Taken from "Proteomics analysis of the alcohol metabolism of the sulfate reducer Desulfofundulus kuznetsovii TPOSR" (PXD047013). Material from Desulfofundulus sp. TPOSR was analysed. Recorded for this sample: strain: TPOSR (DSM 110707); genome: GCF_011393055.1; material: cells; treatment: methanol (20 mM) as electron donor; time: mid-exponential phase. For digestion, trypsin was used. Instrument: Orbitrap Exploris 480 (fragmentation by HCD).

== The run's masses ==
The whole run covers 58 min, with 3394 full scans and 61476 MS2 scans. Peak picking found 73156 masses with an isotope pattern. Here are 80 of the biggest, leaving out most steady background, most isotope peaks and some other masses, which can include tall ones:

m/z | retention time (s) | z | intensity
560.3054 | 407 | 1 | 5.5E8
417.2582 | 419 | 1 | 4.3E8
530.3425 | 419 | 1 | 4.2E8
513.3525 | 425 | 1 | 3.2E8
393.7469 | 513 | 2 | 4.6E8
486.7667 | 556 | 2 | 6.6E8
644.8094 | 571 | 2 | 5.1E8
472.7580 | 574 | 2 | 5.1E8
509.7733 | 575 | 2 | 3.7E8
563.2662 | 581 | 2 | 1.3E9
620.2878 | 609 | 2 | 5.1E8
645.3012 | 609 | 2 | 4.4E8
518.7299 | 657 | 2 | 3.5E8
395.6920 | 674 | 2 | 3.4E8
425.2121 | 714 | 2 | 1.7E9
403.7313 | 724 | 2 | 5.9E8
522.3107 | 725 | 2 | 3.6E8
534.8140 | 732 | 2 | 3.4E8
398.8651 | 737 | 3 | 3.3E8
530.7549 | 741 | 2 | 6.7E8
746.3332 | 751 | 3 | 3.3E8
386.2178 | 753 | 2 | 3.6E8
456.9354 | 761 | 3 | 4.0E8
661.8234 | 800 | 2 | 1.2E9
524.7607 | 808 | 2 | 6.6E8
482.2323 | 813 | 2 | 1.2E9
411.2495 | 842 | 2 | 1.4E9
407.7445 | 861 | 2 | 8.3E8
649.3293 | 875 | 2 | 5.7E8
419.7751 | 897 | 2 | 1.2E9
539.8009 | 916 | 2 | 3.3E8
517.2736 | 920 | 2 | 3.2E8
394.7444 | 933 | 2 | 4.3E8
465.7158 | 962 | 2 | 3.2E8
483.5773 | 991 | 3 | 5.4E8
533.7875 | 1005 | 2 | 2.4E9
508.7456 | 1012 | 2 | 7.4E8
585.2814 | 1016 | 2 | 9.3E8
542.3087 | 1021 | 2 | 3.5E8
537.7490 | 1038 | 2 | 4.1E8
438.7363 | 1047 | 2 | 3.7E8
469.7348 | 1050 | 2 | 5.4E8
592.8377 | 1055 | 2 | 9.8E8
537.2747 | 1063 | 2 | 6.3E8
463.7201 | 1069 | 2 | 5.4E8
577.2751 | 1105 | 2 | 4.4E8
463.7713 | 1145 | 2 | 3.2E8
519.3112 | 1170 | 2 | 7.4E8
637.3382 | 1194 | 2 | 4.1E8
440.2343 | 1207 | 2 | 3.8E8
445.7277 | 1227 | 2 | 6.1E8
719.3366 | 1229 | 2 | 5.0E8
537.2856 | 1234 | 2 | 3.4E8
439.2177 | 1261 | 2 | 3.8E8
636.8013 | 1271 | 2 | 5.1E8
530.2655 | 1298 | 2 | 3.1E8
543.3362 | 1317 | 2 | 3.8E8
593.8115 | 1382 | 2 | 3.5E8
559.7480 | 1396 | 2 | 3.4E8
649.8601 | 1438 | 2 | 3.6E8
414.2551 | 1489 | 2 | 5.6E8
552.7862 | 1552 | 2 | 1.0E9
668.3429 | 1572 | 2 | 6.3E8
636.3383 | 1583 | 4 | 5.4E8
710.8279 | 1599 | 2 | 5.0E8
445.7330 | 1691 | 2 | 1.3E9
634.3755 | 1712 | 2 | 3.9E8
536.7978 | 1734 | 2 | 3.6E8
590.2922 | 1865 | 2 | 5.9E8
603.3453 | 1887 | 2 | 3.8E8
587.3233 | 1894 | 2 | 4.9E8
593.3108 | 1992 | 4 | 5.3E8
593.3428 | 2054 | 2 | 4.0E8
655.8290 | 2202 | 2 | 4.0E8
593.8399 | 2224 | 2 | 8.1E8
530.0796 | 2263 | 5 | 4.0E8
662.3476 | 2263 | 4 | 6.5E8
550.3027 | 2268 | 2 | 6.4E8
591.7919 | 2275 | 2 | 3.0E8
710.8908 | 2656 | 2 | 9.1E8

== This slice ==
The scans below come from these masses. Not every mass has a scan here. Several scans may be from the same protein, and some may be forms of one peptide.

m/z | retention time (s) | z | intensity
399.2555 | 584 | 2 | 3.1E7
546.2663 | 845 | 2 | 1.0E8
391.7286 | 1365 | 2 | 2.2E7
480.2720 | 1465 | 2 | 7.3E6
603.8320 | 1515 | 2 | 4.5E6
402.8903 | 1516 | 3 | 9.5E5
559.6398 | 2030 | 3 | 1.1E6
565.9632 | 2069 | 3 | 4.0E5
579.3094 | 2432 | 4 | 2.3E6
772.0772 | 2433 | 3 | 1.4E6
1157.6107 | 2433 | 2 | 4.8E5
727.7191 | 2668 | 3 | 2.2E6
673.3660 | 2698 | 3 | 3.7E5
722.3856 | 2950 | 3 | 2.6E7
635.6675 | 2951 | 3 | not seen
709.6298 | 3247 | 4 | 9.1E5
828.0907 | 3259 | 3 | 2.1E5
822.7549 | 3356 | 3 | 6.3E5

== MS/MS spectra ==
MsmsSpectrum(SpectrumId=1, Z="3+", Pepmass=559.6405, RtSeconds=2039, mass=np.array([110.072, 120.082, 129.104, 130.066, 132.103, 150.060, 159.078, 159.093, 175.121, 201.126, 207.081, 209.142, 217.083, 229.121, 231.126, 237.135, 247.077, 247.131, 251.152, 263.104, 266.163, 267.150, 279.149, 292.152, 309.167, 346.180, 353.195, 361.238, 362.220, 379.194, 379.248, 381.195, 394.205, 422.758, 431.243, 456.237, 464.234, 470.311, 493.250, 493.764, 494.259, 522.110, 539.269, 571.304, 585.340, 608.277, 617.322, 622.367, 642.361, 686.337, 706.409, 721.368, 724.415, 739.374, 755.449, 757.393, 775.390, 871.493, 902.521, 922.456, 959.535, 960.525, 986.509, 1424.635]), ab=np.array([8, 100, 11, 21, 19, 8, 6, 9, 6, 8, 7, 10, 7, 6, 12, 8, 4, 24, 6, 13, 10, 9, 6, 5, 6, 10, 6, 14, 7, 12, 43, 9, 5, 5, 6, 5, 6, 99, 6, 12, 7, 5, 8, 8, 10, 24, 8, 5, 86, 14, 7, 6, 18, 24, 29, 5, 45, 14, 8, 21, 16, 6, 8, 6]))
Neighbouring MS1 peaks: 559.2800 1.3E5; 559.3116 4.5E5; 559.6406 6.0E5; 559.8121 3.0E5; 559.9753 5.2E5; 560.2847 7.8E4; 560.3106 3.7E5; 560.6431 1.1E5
Identified fragments:
- y1 +R, 175.121
- y4 +PVV, 470.311
- y5 +D, 585.340
- y6 +G, 642.361
- y7 +I, 755.449
- y8 +F, 902.521
- y9 +G, 959.535
- b2 +HV, 237.135
- b4 +PP, 431.243
- b5 +W, 617.322
- b5²⁺, 309.167
- b7 +TG, 775.390
- b8 +F, 922.456
- b7-H2O, 757.393
- b7-H2O²⁺, 379.194
- a2, 209.142
- internal TG, 159.078
- internal PPW, 381.195
- internal PPWTGF, 686.337
- imm. H, 110.072
- imm. F, 120.082
- imm. W, 159.093
Ranking:
1. HVPPWTGFIGDPVVR 99%
From: CO-methylating acetyl-CoA synthase (SAMN02745219_00980, A0A1M6DN89, Desulfofundulus thermosubterraneus)

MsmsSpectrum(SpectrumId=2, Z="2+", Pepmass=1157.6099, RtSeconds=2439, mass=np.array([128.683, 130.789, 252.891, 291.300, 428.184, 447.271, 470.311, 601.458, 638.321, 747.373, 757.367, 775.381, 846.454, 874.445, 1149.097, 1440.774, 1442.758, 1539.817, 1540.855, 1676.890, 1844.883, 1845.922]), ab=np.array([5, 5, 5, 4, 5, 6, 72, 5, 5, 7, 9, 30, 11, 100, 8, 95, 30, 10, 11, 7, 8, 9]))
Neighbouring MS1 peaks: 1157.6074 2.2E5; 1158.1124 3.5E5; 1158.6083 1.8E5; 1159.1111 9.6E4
Compared with scan 1, the neutral mass is about 637.31 Da heavier. The peaks in common include that scan's y4. Shifted by that mass: that scan's b2 to 874.445 (b8 here), y8 to 1539.817 (y14 here).
Identified fragments:
- y4, 470.311
- y13, 1440.774
- y14 +V, 1539.817
- y15 +H, 1676.890
- b4, 428.184
- b6 +PL, 638.321
- b7 +H, 775.381
- b8 +V, 874.445
- b17, 1844.883
- b7-H2O, 757.367
- a8, 846.454
- precursor-NH3²⁺, 1149.097
- internal PLHV, 447.271
Ranking:
1. SPENPLHVPPWTGFIGDPVVR 90%
From: CO-methylating acetyl-CoA synthase (SAMN02745219_00980, A0A1M6DN89, Desulfofundulus thermosubterraneus)

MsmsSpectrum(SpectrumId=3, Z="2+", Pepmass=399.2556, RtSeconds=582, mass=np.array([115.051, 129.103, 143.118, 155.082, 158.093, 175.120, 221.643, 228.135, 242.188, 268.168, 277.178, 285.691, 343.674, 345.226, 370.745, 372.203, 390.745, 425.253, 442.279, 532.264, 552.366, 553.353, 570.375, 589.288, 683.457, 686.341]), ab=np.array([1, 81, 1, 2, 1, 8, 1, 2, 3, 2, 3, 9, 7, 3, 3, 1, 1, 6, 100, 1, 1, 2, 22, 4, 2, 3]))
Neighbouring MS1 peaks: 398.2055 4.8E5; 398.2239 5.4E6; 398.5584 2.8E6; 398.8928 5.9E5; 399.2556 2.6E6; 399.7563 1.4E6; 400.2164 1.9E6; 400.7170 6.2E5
Identified fragments:
- y1 +R, 175.120
- y3 +GL, 345.226
- y4 +P, 442.279
- y4²⁺, 221.643
- y5 +K, 570.375
- y5²⁺, 285.691
- y6 +I, 683.457
- y7²⁺ +G, 370.745
- b2 +GG, 115.051
- b3 +I, 228.135
- y1-NH3, 158.093
- y4-NH3, 425.253
- y5-NH3, 553.353
- y5-NH3²⁺, 277.178
- precursor-NH3²⁺, 390.745
- internal PG, 155.082
- internal IK, 242.188
- internal PGL, 268.168
Ranking:
1. GGIKPGLR 99%
From: CO-methylating acetyl-CoA synthase (SAMN02745219_00980, A0A1M6DN89, Desulfofundulus thermosubterraneus)

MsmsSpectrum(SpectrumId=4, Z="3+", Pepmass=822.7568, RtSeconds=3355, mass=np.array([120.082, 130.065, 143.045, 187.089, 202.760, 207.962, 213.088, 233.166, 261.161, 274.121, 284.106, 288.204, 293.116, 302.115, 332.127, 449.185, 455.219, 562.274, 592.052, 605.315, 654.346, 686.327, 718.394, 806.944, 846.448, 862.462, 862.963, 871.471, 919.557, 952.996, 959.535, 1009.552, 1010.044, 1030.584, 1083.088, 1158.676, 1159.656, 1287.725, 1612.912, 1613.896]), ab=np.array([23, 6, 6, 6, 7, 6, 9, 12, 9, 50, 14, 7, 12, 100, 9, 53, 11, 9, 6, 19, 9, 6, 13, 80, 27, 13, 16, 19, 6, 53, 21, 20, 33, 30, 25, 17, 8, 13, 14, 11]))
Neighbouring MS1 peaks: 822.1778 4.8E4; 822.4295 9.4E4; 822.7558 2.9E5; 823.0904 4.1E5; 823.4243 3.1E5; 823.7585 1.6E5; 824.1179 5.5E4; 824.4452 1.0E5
Identified fragments:
- y2 +LR, 288.204
- y5 +GME, 605.315
- y6 +L, 718.394
- y7 +Q, 846.448
- y8 +I, 959.535
- y9 +A, 1030.584
- y10 +K, 1158.676
- y11 +E, 1287.725
- y14 +PDL, 1612.912
- y14²⁺, 806.944
- y15²⁺ +E, 871.471
- y16²⁺ +Y, 952.996
- y17²⁺ +I, 1009.552
- y18²⁺ +F, 1083.088
- b2 +DW, 302.115
- b3 +F, 449.185
- b4 +I, 562.274
- y15-H2O²⁺, 862.462
- y15-NH3²⁺, 862.963
- b2-H2O, 284.106
- a2, 274.121
- internal PD, 213.088
- internal FI-CO, 233.166
- internal FI, 261.161
- internal YE, 293.116
- internal EPDL, 455.219
- internal PDLEKA, 654.346
- imm. F, 120.082
Ranking:
1. DWFIYEPDLEKAIQLGMELR 99%
From: CO-methylating acetyl-CoA synthase (SAMN02745219_00980, A0A1M6DN89, Desulfofundulus thermosubterraneus)

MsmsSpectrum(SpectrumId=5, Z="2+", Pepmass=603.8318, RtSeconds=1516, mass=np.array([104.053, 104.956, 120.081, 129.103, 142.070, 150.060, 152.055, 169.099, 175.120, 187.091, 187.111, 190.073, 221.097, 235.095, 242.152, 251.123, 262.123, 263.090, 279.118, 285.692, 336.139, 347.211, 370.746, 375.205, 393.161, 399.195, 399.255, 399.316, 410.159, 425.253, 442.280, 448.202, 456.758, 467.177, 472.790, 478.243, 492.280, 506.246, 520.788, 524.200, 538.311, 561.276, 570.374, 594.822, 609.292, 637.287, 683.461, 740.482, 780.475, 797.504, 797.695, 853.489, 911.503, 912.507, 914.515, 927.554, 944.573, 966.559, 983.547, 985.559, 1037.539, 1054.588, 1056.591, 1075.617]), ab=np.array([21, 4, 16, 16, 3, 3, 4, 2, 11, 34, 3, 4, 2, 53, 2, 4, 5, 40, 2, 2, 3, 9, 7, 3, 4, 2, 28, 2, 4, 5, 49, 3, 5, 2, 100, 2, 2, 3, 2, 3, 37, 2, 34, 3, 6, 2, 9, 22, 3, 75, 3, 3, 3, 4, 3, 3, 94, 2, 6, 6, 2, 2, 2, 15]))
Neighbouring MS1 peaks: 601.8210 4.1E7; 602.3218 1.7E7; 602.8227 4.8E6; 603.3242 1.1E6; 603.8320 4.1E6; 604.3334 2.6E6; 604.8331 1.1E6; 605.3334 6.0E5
Compared with scan 3, the neutral mass is about 409.15 Da heavier. The peaks in common include that scan's y1, y4, y5, y5²⁺, y6 and y7²⁺. Moved by the same mass: that scan's b2 to 524.200 (b5 here), b3 to 637.287 (b6 here).
Identified fragments:
- y1 +R, 175.120
- y4 +PGL, 442.280
- y5 +K, 570.374
- y5²⁺, 285.692
- y6 +I, 683.461
- y7 +G, 740.482
- y7²⁺, 370.746
- y8 +G, 797.504
- y8²⁺, 399.255
- y9 +F, 944.573
- y9²⁺, 472.790
- y10 +M, 1075.617
- y10²⁺, 538.311
- b2 +MM, 263.090
- b3 +F, 410.159
- b4 +G, 467.177
- b5 +G, 524.200
- b6 +I, 637.287
- y4-NH3, 425.253
- y8-NH3, 780.475
- y9-NH3, 927.554
- a2, 235.095
- a6, 609.292
- precursor-H2O²⁺, 594.822
- internal MF-CO, 251.123
- internal MF, 279.118
- internal MFG, 336.139
- internal FGGI, 375.205
- internal MFGG, 393.161
- imm. M, 104.053
- imm. F, 120.081
Ranking:
1. MMFGGIKPGLR 99%
From: CO-methylating acetyl-CoA synthase (SAMN02745219_00980, A0A1M6DN89, Desulfofundulus thermosubterraneus)

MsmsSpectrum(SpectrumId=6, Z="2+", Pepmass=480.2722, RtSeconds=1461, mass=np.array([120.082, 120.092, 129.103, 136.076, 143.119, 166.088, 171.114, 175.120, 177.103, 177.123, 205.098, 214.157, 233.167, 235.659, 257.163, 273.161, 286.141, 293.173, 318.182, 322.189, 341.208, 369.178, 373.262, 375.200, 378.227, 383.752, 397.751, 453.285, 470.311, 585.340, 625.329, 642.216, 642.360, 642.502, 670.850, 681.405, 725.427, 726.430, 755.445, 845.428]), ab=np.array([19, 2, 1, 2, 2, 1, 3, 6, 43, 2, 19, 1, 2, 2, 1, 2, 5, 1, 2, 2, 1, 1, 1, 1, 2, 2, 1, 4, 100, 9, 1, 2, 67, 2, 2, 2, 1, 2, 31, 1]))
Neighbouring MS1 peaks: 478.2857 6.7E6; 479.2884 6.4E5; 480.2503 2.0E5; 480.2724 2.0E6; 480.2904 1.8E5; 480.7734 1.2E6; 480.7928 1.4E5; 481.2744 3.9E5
Compared with scan 1, this peptide measures about 717.37 Da lighter. Shared peaks include scan 1's y1, y4, y5, y6 and y7.
Identified fragments:
- y1 +R, 175.120
- y3 +VV, 373.262
- y4 +P, 470.311
- y4²⁺, 235.659
- y5 +D, 585.340
- y5²⁺, 293.173
- y6 +G, 642.360
- y7 +I, 755.445
- y7²⁺, 378.227
- b2 +GF, 205.098
- b3 +I, 318.182
- y2-NH3, 257.163
- y4-NH3, 453.285
- y6-NH3, 625.329
- a2, 177.103
- internal IG-CO, 143.119
- internal IG, 171.114
- internal IGD, 286.141
- internal GDPV, 369.178
- imm. F, 120.082
Ranking:
1. GFIGDPVVR 99%
From: CO-methylating acetyl-CoA synthase (SAMN02745219_00980, A0A1M6DN89, Desulfofundulus thermosubterraneus)

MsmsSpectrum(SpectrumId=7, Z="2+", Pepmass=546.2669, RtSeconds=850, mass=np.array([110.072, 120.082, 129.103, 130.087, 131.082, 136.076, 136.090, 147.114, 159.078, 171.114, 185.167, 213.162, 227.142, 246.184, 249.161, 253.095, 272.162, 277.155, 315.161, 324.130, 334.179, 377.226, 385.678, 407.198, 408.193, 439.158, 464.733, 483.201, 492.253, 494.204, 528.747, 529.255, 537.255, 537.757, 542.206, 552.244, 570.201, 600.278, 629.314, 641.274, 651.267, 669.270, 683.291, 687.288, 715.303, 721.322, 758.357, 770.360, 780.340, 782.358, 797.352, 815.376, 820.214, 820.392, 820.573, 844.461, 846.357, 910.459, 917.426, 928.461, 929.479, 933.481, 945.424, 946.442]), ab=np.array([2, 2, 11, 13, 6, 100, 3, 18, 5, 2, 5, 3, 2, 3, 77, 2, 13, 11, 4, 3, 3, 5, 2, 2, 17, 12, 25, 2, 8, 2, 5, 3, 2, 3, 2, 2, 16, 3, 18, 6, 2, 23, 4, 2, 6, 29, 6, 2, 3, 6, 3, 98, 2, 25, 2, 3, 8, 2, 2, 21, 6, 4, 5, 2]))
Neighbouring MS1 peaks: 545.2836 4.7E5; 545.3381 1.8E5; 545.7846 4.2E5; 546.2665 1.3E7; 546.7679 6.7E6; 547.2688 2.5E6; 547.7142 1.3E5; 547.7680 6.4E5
Identified fragments:
- y1 +K, 147.114
- y2 +V, 246.184
- y3 +M, 377.226
- y4 +D, 492.253
- y5 +H, 629.314
- y5²⁺, 315.161
- y6 +E, 758.357
- y7 +G, 815.376
- y7²⁺, 408.193
- y8 +L, 928.461
- y8²⁺, 464.733
- b2 +YL, 277.155
- b3 +G, 334.179
- b5 +EH, 600.278
- b6 +D, 715.303
- b7 +M, 846.357
- b8 +V, 945.424
- y1-H2O, 129.103
- y1-NH3, 130.087
- y8-H2O, 910.459
- a2, 249.161
- a8, 917.426
- precursor-H2O²⁺, 537.255
- precursor-NH3²⁺, 537.757
- internal LG, 171.114
- internal HD, 253.095
- internal GEHD, 439.158
- imm. H, 110.072
- imm. Y, 136.076
Ranking:
1. YLGEHDMVK 99%
From: CO-methylating acetyl-CoA synthase (SAMN02745219_00980, A0A1M6DN89, Desulfofundulus thermosubterraneus)

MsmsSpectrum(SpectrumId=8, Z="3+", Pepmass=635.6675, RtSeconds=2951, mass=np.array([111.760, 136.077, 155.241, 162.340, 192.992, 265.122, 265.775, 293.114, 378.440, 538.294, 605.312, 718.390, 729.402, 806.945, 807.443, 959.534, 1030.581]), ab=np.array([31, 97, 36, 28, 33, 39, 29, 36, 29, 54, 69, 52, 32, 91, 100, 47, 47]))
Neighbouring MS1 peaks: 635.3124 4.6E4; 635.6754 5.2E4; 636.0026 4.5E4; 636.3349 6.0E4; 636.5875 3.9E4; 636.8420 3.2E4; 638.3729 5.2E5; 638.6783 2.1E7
Relative to scan 4, this peptide measures about 561.27 Da lighter. Recurring here: that scan's y5, y6, y8, y9 and y14²⁺.
Identified fragments:
- y5, 605.312
- y6 +L, 718.390
- y8 +IQ, 959.534
- y9 +A, 1030.581
- y14²⁺, 806.945
- y14³⁺, 538.294
- b2 +YE, 293.114
- a2, 265.122
- imm. Y, 136.077
- y14²⁺+i, 807.443
Ranking:
1. YEPDLEKAIQLGMELR 90%
From: CO-methylating acetyl-CoA synthase (SAMN02745219_00980, A0A1M6DN89, Desulfofundulus thermosubterraneus)

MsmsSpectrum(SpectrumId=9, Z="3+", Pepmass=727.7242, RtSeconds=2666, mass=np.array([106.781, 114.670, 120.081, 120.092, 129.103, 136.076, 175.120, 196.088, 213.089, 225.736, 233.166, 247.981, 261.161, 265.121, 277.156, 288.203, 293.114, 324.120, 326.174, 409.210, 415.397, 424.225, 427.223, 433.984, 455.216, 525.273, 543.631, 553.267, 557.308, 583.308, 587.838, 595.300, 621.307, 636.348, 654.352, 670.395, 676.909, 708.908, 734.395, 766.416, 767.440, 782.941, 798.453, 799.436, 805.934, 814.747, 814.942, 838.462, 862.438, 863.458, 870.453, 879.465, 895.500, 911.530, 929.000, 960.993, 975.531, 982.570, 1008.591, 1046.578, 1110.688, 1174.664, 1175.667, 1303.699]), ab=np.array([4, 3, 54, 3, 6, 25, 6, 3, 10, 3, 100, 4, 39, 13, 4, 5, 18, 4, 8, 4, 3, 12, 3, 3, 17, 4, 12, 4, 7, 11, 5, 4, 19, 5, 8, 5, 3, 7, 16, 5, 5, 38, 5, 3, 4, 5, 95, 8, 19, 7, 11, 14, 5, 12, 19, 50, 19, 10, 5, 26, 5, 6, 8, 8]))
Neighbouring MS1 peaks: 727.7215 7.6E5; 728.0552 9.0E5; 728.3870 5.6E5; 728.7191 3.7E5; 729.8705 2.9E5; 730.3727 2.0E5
Identified fragments:
- y1 +R, 175.120
- y2 +L, 288.203
- y5 +GM(ox)E, 621.307
- y6 +L, 734.395
- y7 +Q, 862.438
- y8 +I, 975.531
- y9 +A, 1046.578
- y10 +K, 1174.664
- y10²⁺, 587.838
- y11 +E, 1303.699
- y12²⁺ +L, 708.908
- y13²⁺ +D, 766.416
- y14²⁺ +P, 814.942
- y15²⁺ +E, 879.465
- y16²⁺ +Y, 960.993
- b2 +FI, 261.161
- b3 +Y, 424.225
- b4 +E, 553.267
- y5-CH4SO, 557.308
- y6-CH4SO, 670.395
- y7-CH4SO, 798.453
- y8-CH4SO, 911.530
- y9-CH4SO, 982.570
- y14-CH4SO²⁺, 782.941
- y14-H2O²⁺, 805.934
- y15-H2O²⁺, 870.453
- y16-CH4SO²⁺, 929.000
- b10-NH3²⁺, 595.300
- a2, 233.166
- a4, 525.273
- internal PD, 213.089
- internal YE-CO, 265.121
- internal IY, 277.156
- internal YE, 293.114
- internal PDL, 326.174
- internal EPDL, 455.216
- internal PDLEK, 583.308
- internal PDLEKA, 654.352
- imm. F, 120.081
- imm. Y, 136.076
- y10+i, 1175.667
Ranking:
1. FIYEPDLEKAIQLGM(ox)ELR 90%
From: CO-methylating acetyl-CoA synthase (SAMN02745219_00980, A0A1M6DN89, Desulfofundulus thermosubterraneus)

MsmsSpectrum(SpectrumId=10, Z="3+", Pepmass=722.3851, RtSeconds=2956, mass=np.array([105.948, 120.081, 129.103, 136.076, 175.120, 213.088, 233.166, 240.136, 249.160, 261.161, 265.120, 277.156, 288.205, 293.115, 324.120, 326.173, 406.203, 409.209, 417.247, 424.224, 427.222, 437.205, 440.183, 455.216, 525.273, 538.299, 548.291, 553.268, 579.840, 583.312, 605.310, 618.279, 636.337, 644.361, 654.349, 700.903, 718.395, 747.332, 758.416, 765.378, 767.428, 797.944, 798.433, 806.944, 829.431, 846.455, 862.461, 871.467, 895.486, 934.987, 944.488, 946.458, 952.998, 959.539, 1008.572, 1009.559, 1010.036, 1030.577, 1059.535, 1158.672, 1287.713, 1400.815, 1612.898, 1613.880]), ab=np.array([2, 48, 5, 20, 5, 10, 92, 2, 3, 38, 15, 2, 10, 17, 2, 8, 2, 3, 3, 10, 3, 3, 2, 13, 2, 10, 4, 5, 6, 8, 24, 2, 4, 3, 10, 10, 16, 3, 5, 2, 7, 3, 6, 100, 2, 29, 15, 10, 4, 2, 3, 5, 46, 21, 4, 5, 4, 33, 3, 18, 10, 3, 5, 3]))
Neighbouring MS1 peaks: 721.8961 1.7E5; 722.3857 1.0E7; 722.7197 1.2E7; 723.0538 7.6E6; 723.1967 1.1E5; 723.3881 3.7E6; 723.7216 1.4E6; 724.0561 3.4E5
Against scan 9, this peptide measures about 16.02 Da lighter. The peaks in common include scan 9's b2, b3, b4, y1 and y2. Shifted by that mass, divided by the ion's charge: that scan's y9 to 1030.577, y10 to 1158.672, y10²⁺ to 579.840, y12²⁺ to 700.903, y13²⁺ to 758.416.
Identified fragments:
- y1 +R, 175.120
- y2 +L, 288.205
- y3 +E, 417.247
- y4 +M, 548.291
- y5 +G, 605.310
- y6 +L, 718.395
- y7 +Q, 846.455
- y8 +I, 959.539
- y9 +A, 1030.577
- y10 +K, 1158.672
- y10²⁺, 579.840
- y11 +E, 1287.713
- y11²⁺, 644.361
- y12²⁺ +L, 700.903
- y13²⁺ +D, 758.416
- y14²⁺ +P, 806.944
- y15²⁺ +E, 871.467
- y16²⁺ +Y, 952.998
- b2 +FI, 261.161
- b3 +Y, 424.224
- b4 +E, 553.268
- y7-NH3, 829.431
- y14-H2O²⁺, 797.944
- y14-NH3²⁺, 798.433
- y15-H2O²⁺, 862.461
- y16-NH3²⁺, 944.488
- b6-H2O, 747.332
- a2, 233.166
- a4, 525.273
- internal PD, 213.088
- internal IY-CO, 249.160
- internal YE-CO, 265.120
- internal IY, 277.156
- internal YE, 293.115
- internal PDL, 326.173
- internal EPDL, 455.216
- internal PDLEK, 583.312
- internal PDLEKA, 654.349
- imm. F, 120.081
- imm. Y, 136.076
Ranking:
1. FIYEPDLEKAIQLGMELR 99%
From: CO-methylating acetyl-CoA synthase (SAMN02745219_00980, A0A1M6DN89, Desulfofundulus thermosubterraneus)

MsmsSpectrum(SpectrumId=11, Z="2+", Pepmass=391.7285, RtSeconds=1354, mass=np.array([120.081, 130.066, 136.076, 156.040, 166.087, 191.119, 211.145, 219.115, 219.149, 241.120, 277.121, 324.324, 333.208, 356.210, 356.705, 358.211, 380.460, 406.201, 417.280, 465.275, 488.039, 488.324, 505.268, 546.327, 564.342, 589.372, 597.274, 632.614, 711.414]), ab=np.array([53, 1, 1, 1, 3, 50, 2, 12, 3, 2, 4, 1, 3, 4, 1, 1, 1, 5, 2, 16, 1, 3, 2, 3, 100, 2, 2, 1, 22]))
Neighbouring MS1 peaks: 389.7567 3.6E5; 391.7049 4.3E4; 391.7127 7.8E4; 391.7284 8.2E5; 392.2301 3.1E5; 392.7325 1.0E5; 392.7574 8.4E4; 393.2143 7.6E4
Identified fragments:
- y4, 465.275
- y5 +V, 564.342
- y6 +F, 711.414
- b2 +AF, 219.115
- a2, 191.119
- imm. F, 120.081
- imm. Y, 136.076
Ranking:
1. AFVLYLG 75%
From: CO-methylating acetyl-CoA synthase (SAMN02745219_00980, A0A1M6DN89, Desulfofundulus thermosubterraneus), if the peptide is right

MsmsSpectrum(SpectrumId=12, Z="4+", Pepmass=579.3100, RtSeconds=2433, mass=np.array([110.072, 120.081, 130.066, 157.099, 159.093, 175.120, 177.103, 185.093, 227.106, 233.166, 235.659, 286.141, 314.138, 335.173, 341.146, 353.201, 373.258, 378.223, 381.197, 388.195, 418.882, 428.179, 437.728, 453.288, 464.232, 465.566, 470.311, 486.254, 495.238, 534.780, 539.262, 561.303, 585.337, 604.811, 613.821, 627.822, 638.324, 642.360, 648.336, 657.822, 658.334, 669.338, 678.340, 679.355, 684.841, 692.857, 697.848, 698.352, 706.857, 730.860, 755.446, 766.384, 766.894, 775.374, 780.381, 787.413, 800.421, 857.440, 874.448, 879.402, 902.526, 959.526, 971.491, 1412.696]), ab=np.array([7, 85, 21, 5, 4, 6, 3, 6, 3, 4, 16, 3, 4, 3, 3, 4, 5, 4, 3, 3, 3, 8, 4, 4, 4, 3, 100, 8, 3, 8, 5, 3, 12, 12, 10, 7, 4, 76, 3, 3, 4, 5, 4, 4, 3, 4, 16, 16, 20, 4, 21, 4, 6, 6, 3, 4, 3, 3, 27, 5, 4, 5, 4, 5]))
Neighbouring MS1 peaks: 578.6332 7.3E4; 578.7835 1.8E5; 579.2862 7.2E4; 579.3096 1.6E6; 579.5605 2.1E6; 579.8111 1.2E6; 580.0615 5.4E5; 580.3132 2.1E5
Same neutral mass as scan 2, at another charge and at about the same time. Shared peaks include scan 2's b4, b6, b7, b8 and y4.
Identified fragments:
- y1 +R, 175.120
- y3 +VV, 373.258
- y4 +P, 470.311
- y4²⁺, 235.659
- y5 +D, 585.337
- y6 +G, 642.360
- y7 +I, 755.446
- y7²⁺, 378.223
- y8 +F, 902.526
- y9 +G, 959.526
- b2 +SP, 185.093
- b3 +E, 314.138
- b4 +N, 428.179
- b6 +PL, 638.324
- b7 +H, 775.374
- b7²⁺, 388.195
- b8 +V, 874.448
- b8²⁺, 437.728
- b9 +P, 971.491
- b9²⁺, 486.254
- b10²⁺ +P, 534.780
- b11²⁺ +W, 627.822
- b12²⁺ +T, 678.340
- b13 +G, 1412.696
- b13²⁺, 706.857
- b14²⁺ +F, 780.381
- y4-NH3, 453.288
- b12-H2O²⁺, 669.338
- b13-H2O²⁺, 697.848
- b13-NH3²⁺, 698.352
- a2, 157.099
- a3, 286.141
- internal PE, 227.106
- internal PEN, 341.146
- internal PPW, 381.197
- internal PPWTG, 539.262
- imm. H, 110.072
- imm. F, 120.081
- imm. W, 159.093
Ranking:
1. SPENPLHVPPWTGFIGDPVVR 98%
From: CO-methylating acetyl-CoA synthase (SAMN02745219_00980, A0A1M6DN89, Desulfofundulus thermosubterraneus)

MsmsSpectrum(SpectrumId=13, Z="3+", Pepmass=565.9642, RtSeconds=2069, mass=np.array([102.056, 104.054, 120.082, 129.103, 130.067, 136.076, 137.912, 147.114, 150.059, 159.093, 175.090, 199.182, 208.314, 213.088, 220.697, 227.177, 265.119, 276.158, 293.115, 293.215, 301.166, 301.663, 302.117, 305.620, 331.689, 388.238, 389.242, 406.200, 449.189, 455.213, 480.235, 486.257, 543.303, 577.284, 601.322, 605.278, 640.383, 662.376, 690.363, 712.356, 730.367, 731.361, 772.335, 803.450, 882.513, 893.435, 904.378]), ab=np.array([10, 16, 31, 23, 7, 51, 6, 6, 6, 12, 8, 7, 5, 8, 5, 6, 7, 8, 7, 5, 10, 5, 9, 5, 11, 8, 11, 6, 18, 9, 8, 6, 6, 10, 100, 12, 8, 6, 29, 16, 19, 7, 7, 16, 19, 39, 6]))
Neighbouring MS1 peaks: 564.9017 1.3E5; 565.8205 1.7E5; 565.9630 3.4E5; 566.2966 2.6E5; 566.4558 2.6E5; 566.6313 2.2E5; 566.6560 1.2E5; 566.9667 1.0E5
Identified fragments:
- y1 +K, 147.114
- y2 +E, 276.158
- y3 +L, 389.242
- y5 +PD, 601.322
- y5²⁺, 301.166
- y6 +E, 730.367
- y7 +Y, 893.435
- b4, 543.303
- b5 +F, 690.363
- b6 +I, 803.450
- y1-H2O, 129.103
- y2-NH3²⁺, 130.067
- y4-H2O, 486.257
- y6-H2O, 712.356
- a5, 662.376
- internal PD, 213.088
- internal YE-CO, 265.119
- internal YE, 293.115
- internal DW, 302.117
- internal IYE, 406.200
- internal DWF, 449.189
- internal EPDL, 455.213
- internal KDWF, 577.284
- imm. E, 102.056
- imm. F, 120.082
- imm. Y, 136.076
- imm. W, 159.093
Ranking:
1. IKDWFIYEPDLEK 99%
From: CO-methylating acetyl-CoA synthase (SAMN02745219_00980, A0A1M6DN89, Desulfofundulus thermosubterraneus)

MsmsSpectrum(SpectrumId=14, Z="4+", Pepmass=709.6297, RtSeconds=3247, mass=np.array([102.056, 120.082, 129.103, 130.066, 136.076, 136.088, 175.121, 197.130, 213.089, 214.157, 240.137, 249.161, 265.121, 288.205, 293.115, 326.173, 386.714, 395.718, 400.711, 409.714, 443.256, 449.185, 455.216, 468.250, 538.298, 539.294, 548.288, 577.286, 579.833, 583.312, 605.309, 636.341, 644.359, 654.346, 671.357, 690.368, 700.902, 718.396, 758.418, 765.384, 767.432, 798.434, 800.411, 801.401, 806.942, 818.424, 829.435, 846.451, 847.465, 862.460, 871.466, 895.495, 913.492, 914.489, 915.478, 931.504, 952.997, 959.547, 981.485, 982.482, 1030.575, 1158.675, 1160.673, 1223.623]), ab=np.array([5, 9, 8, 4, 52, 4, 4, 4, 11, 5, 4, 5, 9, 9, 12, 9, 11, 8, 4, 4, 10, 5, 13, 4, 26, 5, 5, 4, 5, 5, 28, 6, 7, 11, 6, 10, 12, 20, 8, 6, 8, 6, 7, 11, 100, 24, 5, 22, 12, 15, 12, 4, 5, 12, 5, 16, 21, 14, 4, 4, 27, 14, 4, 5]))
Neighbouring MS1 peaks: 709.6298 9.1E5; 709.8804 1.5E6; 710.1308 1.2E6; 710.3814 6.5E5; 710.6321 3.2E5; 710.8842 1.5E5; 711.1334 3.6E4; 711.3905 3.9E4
Relative to scan 4, this peptide measures about 369.24 Da heavier. Recurring here: that scan's y6, y7, y8, y9, y10, y14²⁺, y15²⁺ and y16²⁺. Moved by the same mass: that scan's b2 to 671.357 (b5 here), b3 to 818.424 (b6 here), b4 to 931.504 (b7 here).
Identified fragments:
- y1 +R, 175.121
- y2 +L, 288.205
- y4 +ME, 548.288
- y5 +G, 605.309
- y6 +L, 718.396
- y7 +Q, 846.451
- y8 +I, 959.547
- y9 +A, 1030.575
- y10 +K, 1158.675
- y10²⁺, 579.833
- y11²⁺ +E, 644.359
- y12²⁺ +L, 700.902
- y13²⁺ +D, 758.418
- y14²⁺ +P, 806.942
- y14³⁺, 538.298
- y15²⁺ +E, 871.466
- y16²⁺ +Y, 952.997
- b5, 671.357
- b6 +F, 818.424
- b6²⁺, 409.714
- b7 +I, 931.504
- b9 +YE, 1223.623
- y7-NH3, 829.435
- y14-NH3²⁺, 798.434
- y15-H2O²⁺, 862.460
- b4-NH3, 468.250
- b6-H2O, 800.411
- b6-NH3, 801.401
- b6-H2O²⁺, 400.711
- b7-H2O, 913.492
- b7-NH3, 914.489
- a2, 214.157
- internal PD, 213.089
- internal YE-CO, 265.121
- internal YE, 293.115
- internal PDL, 326.173
- internal DWF, 449.185
- internal EPDL, 455.216
- internal PDLEK, 583.312
- internal PDLEKA, 654.346
- imm. E, 102.056
- imm. F, 120.082
- imm. Y, 136.076
Ranking:
1. QIKDWFIYEPDLEKAIQLGMELR 99%
From: CO-methylating acetyl-CoA synthase (SAMN02745219_00980, A0A1M6DN89, Desulfofundulus thermosubterraneus)

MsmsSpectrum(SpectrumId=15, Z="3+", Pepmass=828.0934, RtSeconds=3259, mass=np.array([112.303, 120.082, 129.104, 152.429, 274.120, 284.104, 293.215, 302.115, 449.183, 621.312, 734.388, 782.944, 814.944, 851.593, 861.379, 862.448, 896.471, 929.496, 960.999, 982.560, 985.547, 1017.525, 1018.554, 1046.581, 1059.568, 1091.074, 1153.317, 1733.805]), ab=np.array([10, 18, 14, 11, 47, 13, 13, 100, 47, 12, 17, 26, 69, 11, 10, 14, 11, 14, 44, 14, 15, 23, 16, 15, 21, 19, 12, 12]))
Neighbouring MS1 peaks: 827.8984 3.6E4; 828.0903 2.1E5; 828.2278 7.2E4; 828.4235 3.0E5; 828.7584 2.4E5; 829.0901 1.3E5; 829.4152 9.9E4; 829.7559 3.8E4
Compared with scan 4, this peptide measures about 16.01 Da heavier. The peaks in common include scan 4's b2 and b3. Moved by the same mass, divided by the ion's charge: that scan's y5 to 621.312, y6 to 734.388, y7 to 862.448, y9 to 1046.581, y14²⁺ to 814.944.
Identified fragments:
- y5, 621.312
- y6 +L, 734.388
- y7 +Q, 862.448
- y9 +AI, 1046.581
- y14²⁺, 814.944
- y16²⁺ +YE, 960.999
- y17²⁺ +I, 1017.525
- y18²⁺ +F, 1091.074
- b2 +DW, 302.115
- b3 +F, 449.183
- y14-CH4SO²⁺, 782.944
- b2-H2O, 284.104
- a2, 274.120
- imm. F, 120.082
Ranking:
1. DWFIYEPDLEKAIQLGM(ox)ELR 90%
From: CO-methylating acetyl-CoA synthase (SAMN02745219_00980, A0A1M6DN89, Desulfofundulus thermosubterraneus)

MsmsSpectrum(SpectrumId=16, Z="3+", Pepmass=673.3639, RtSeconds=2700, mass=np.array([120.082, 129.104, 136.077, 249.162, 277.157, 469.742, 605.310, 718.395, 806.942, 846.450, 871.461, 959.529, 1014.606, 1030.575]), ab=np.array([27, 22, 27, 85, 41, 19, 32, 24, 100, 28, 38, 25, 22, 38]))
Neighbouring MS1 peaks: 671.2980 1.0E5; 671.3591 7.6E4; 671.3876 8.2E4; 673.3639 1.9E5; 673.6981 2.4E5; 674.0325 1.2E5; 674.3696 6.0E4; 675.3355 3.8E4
Against scan 8, this peptide measures about 113.09 Da heavier. Recurring here: scan 8's y5, y6, y8, y9 and y14²⁺.
Identified fragments:
- y5, 605.310
- y6 +L, 718.395
- y7 +Q, 846.450
- y8 +I, 959.529
- y9 +A, 1030.575
- y14²⁺, 806.942
- y15²⁺ +E, 871.461
- b2 +IY, 277.157
- a2, 249.162
- imm. Y, 136.077
Ranking:
1. IYEPDLEKAIQLGMELR 90%
From: CO-methylating acetyl-CoA synthase (SAMN02745219_00980, A0A1M6DN89, Desulfofundulus thermosubterraneus)

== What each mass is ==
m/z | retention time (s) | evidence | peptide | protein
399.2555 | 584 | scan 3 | GGIKPGLR | CO-methylating acetyl-CoA synthase (A0A1M6DN89)
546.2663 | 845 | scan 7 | YLGEHDMVK | CO-methylating acetyl-CoA synthase (A0A1M6DN89)
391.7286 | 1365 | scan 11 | AFVLYLG (uncertain) | CO-methylating acetyl-CoA synthase (A0A1M6DN89), if the peptide is right
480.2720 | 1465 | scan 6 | GFIGDPVVR | CO-methylating acetyl-CoA synthase (A0A1M6DN89)
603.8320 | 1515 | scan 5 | MMFGGIKPGLR | CO-methylating acetyl-CoA synthase (A0A1M6DN89)
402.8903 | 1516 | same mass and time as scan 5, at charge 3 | MMFGGIKPGLR | CO-methylating acetyl-CoA synthase (A0A1M6DN89)
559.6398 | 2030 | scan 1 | HVPPWTGFIGDPVVR | CO-methylating acetyl-CoA synthase (A0A1M6DN89)
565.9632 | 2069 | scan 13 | IKDWFIYEPDLEK | CO-methylating acetyl-CoA synthase (A0A1M6DN89)
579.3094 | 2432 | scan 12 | SPENPLHVPPWTGFIGDPVVR | CO-methylating acetyl-CoA synthase (A0A1M6DN89)
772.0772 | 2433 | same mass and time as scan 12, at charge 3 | SPENPLHVPPWTGFIGDPVVR | CO-methylating acetyl-CoA synthase (A0A1M6DN89)
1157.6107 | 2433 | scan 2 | SPENPLHVPPWTGFIGDPVVR | CO-methylating acetyl-CoA synthase (A0A1M6DN89)
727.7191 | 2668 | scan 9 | FIYEPDLEKAIQLGM(ox)ELR | CO-methylating acetyl-CoA synthase (A0A1M6DN89)
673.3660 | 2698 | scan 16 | IYEPDLEKAIQLGMELR | CO-methylating acetyl-CoA synthase (A0A1M6DN89)
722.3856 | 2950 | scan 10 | FIYEPDLEKAIQLGMELR | CO-methylating acetyl-CoA synthase (A0A1M6DN89)
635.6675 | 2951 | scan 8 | YEPDLEKAIQLGMELR | CO-methylating acetyl-CoA synthase (A0A1M6DN89)
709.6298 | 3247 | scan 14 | QIKDWFIYEPDLEKAIQLGMELR | CO-methylating acetyl-CoA synthase (A0A1M6DN89)
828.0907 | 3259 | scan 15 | DWFIYEPDLEKAIQLGM(ox)ELR | CO-methylating acetyl-CoA synthase (A0A1M6DN89)
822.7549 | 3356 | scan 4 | DWFIYEPDLEKAIQLGMELR | CO-methylating acetyl-CoA synthase (A0A1M6DN89)

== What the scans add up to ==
- Scans 1, 2, 3, 4, 5, 6, 7, 8, 9, 10, 12, 13, 14, 15 and 16: 12 peptides of CO-methylating acetyl-CoA synthase (SAMN02745219_00980, A0A1M6DN89, Desulfofundulus thermosubterraneus). These scans cover residues 125-145, 230-240, 257-265 and 290-312 of its 732 residues. Scan 11 may belong here too.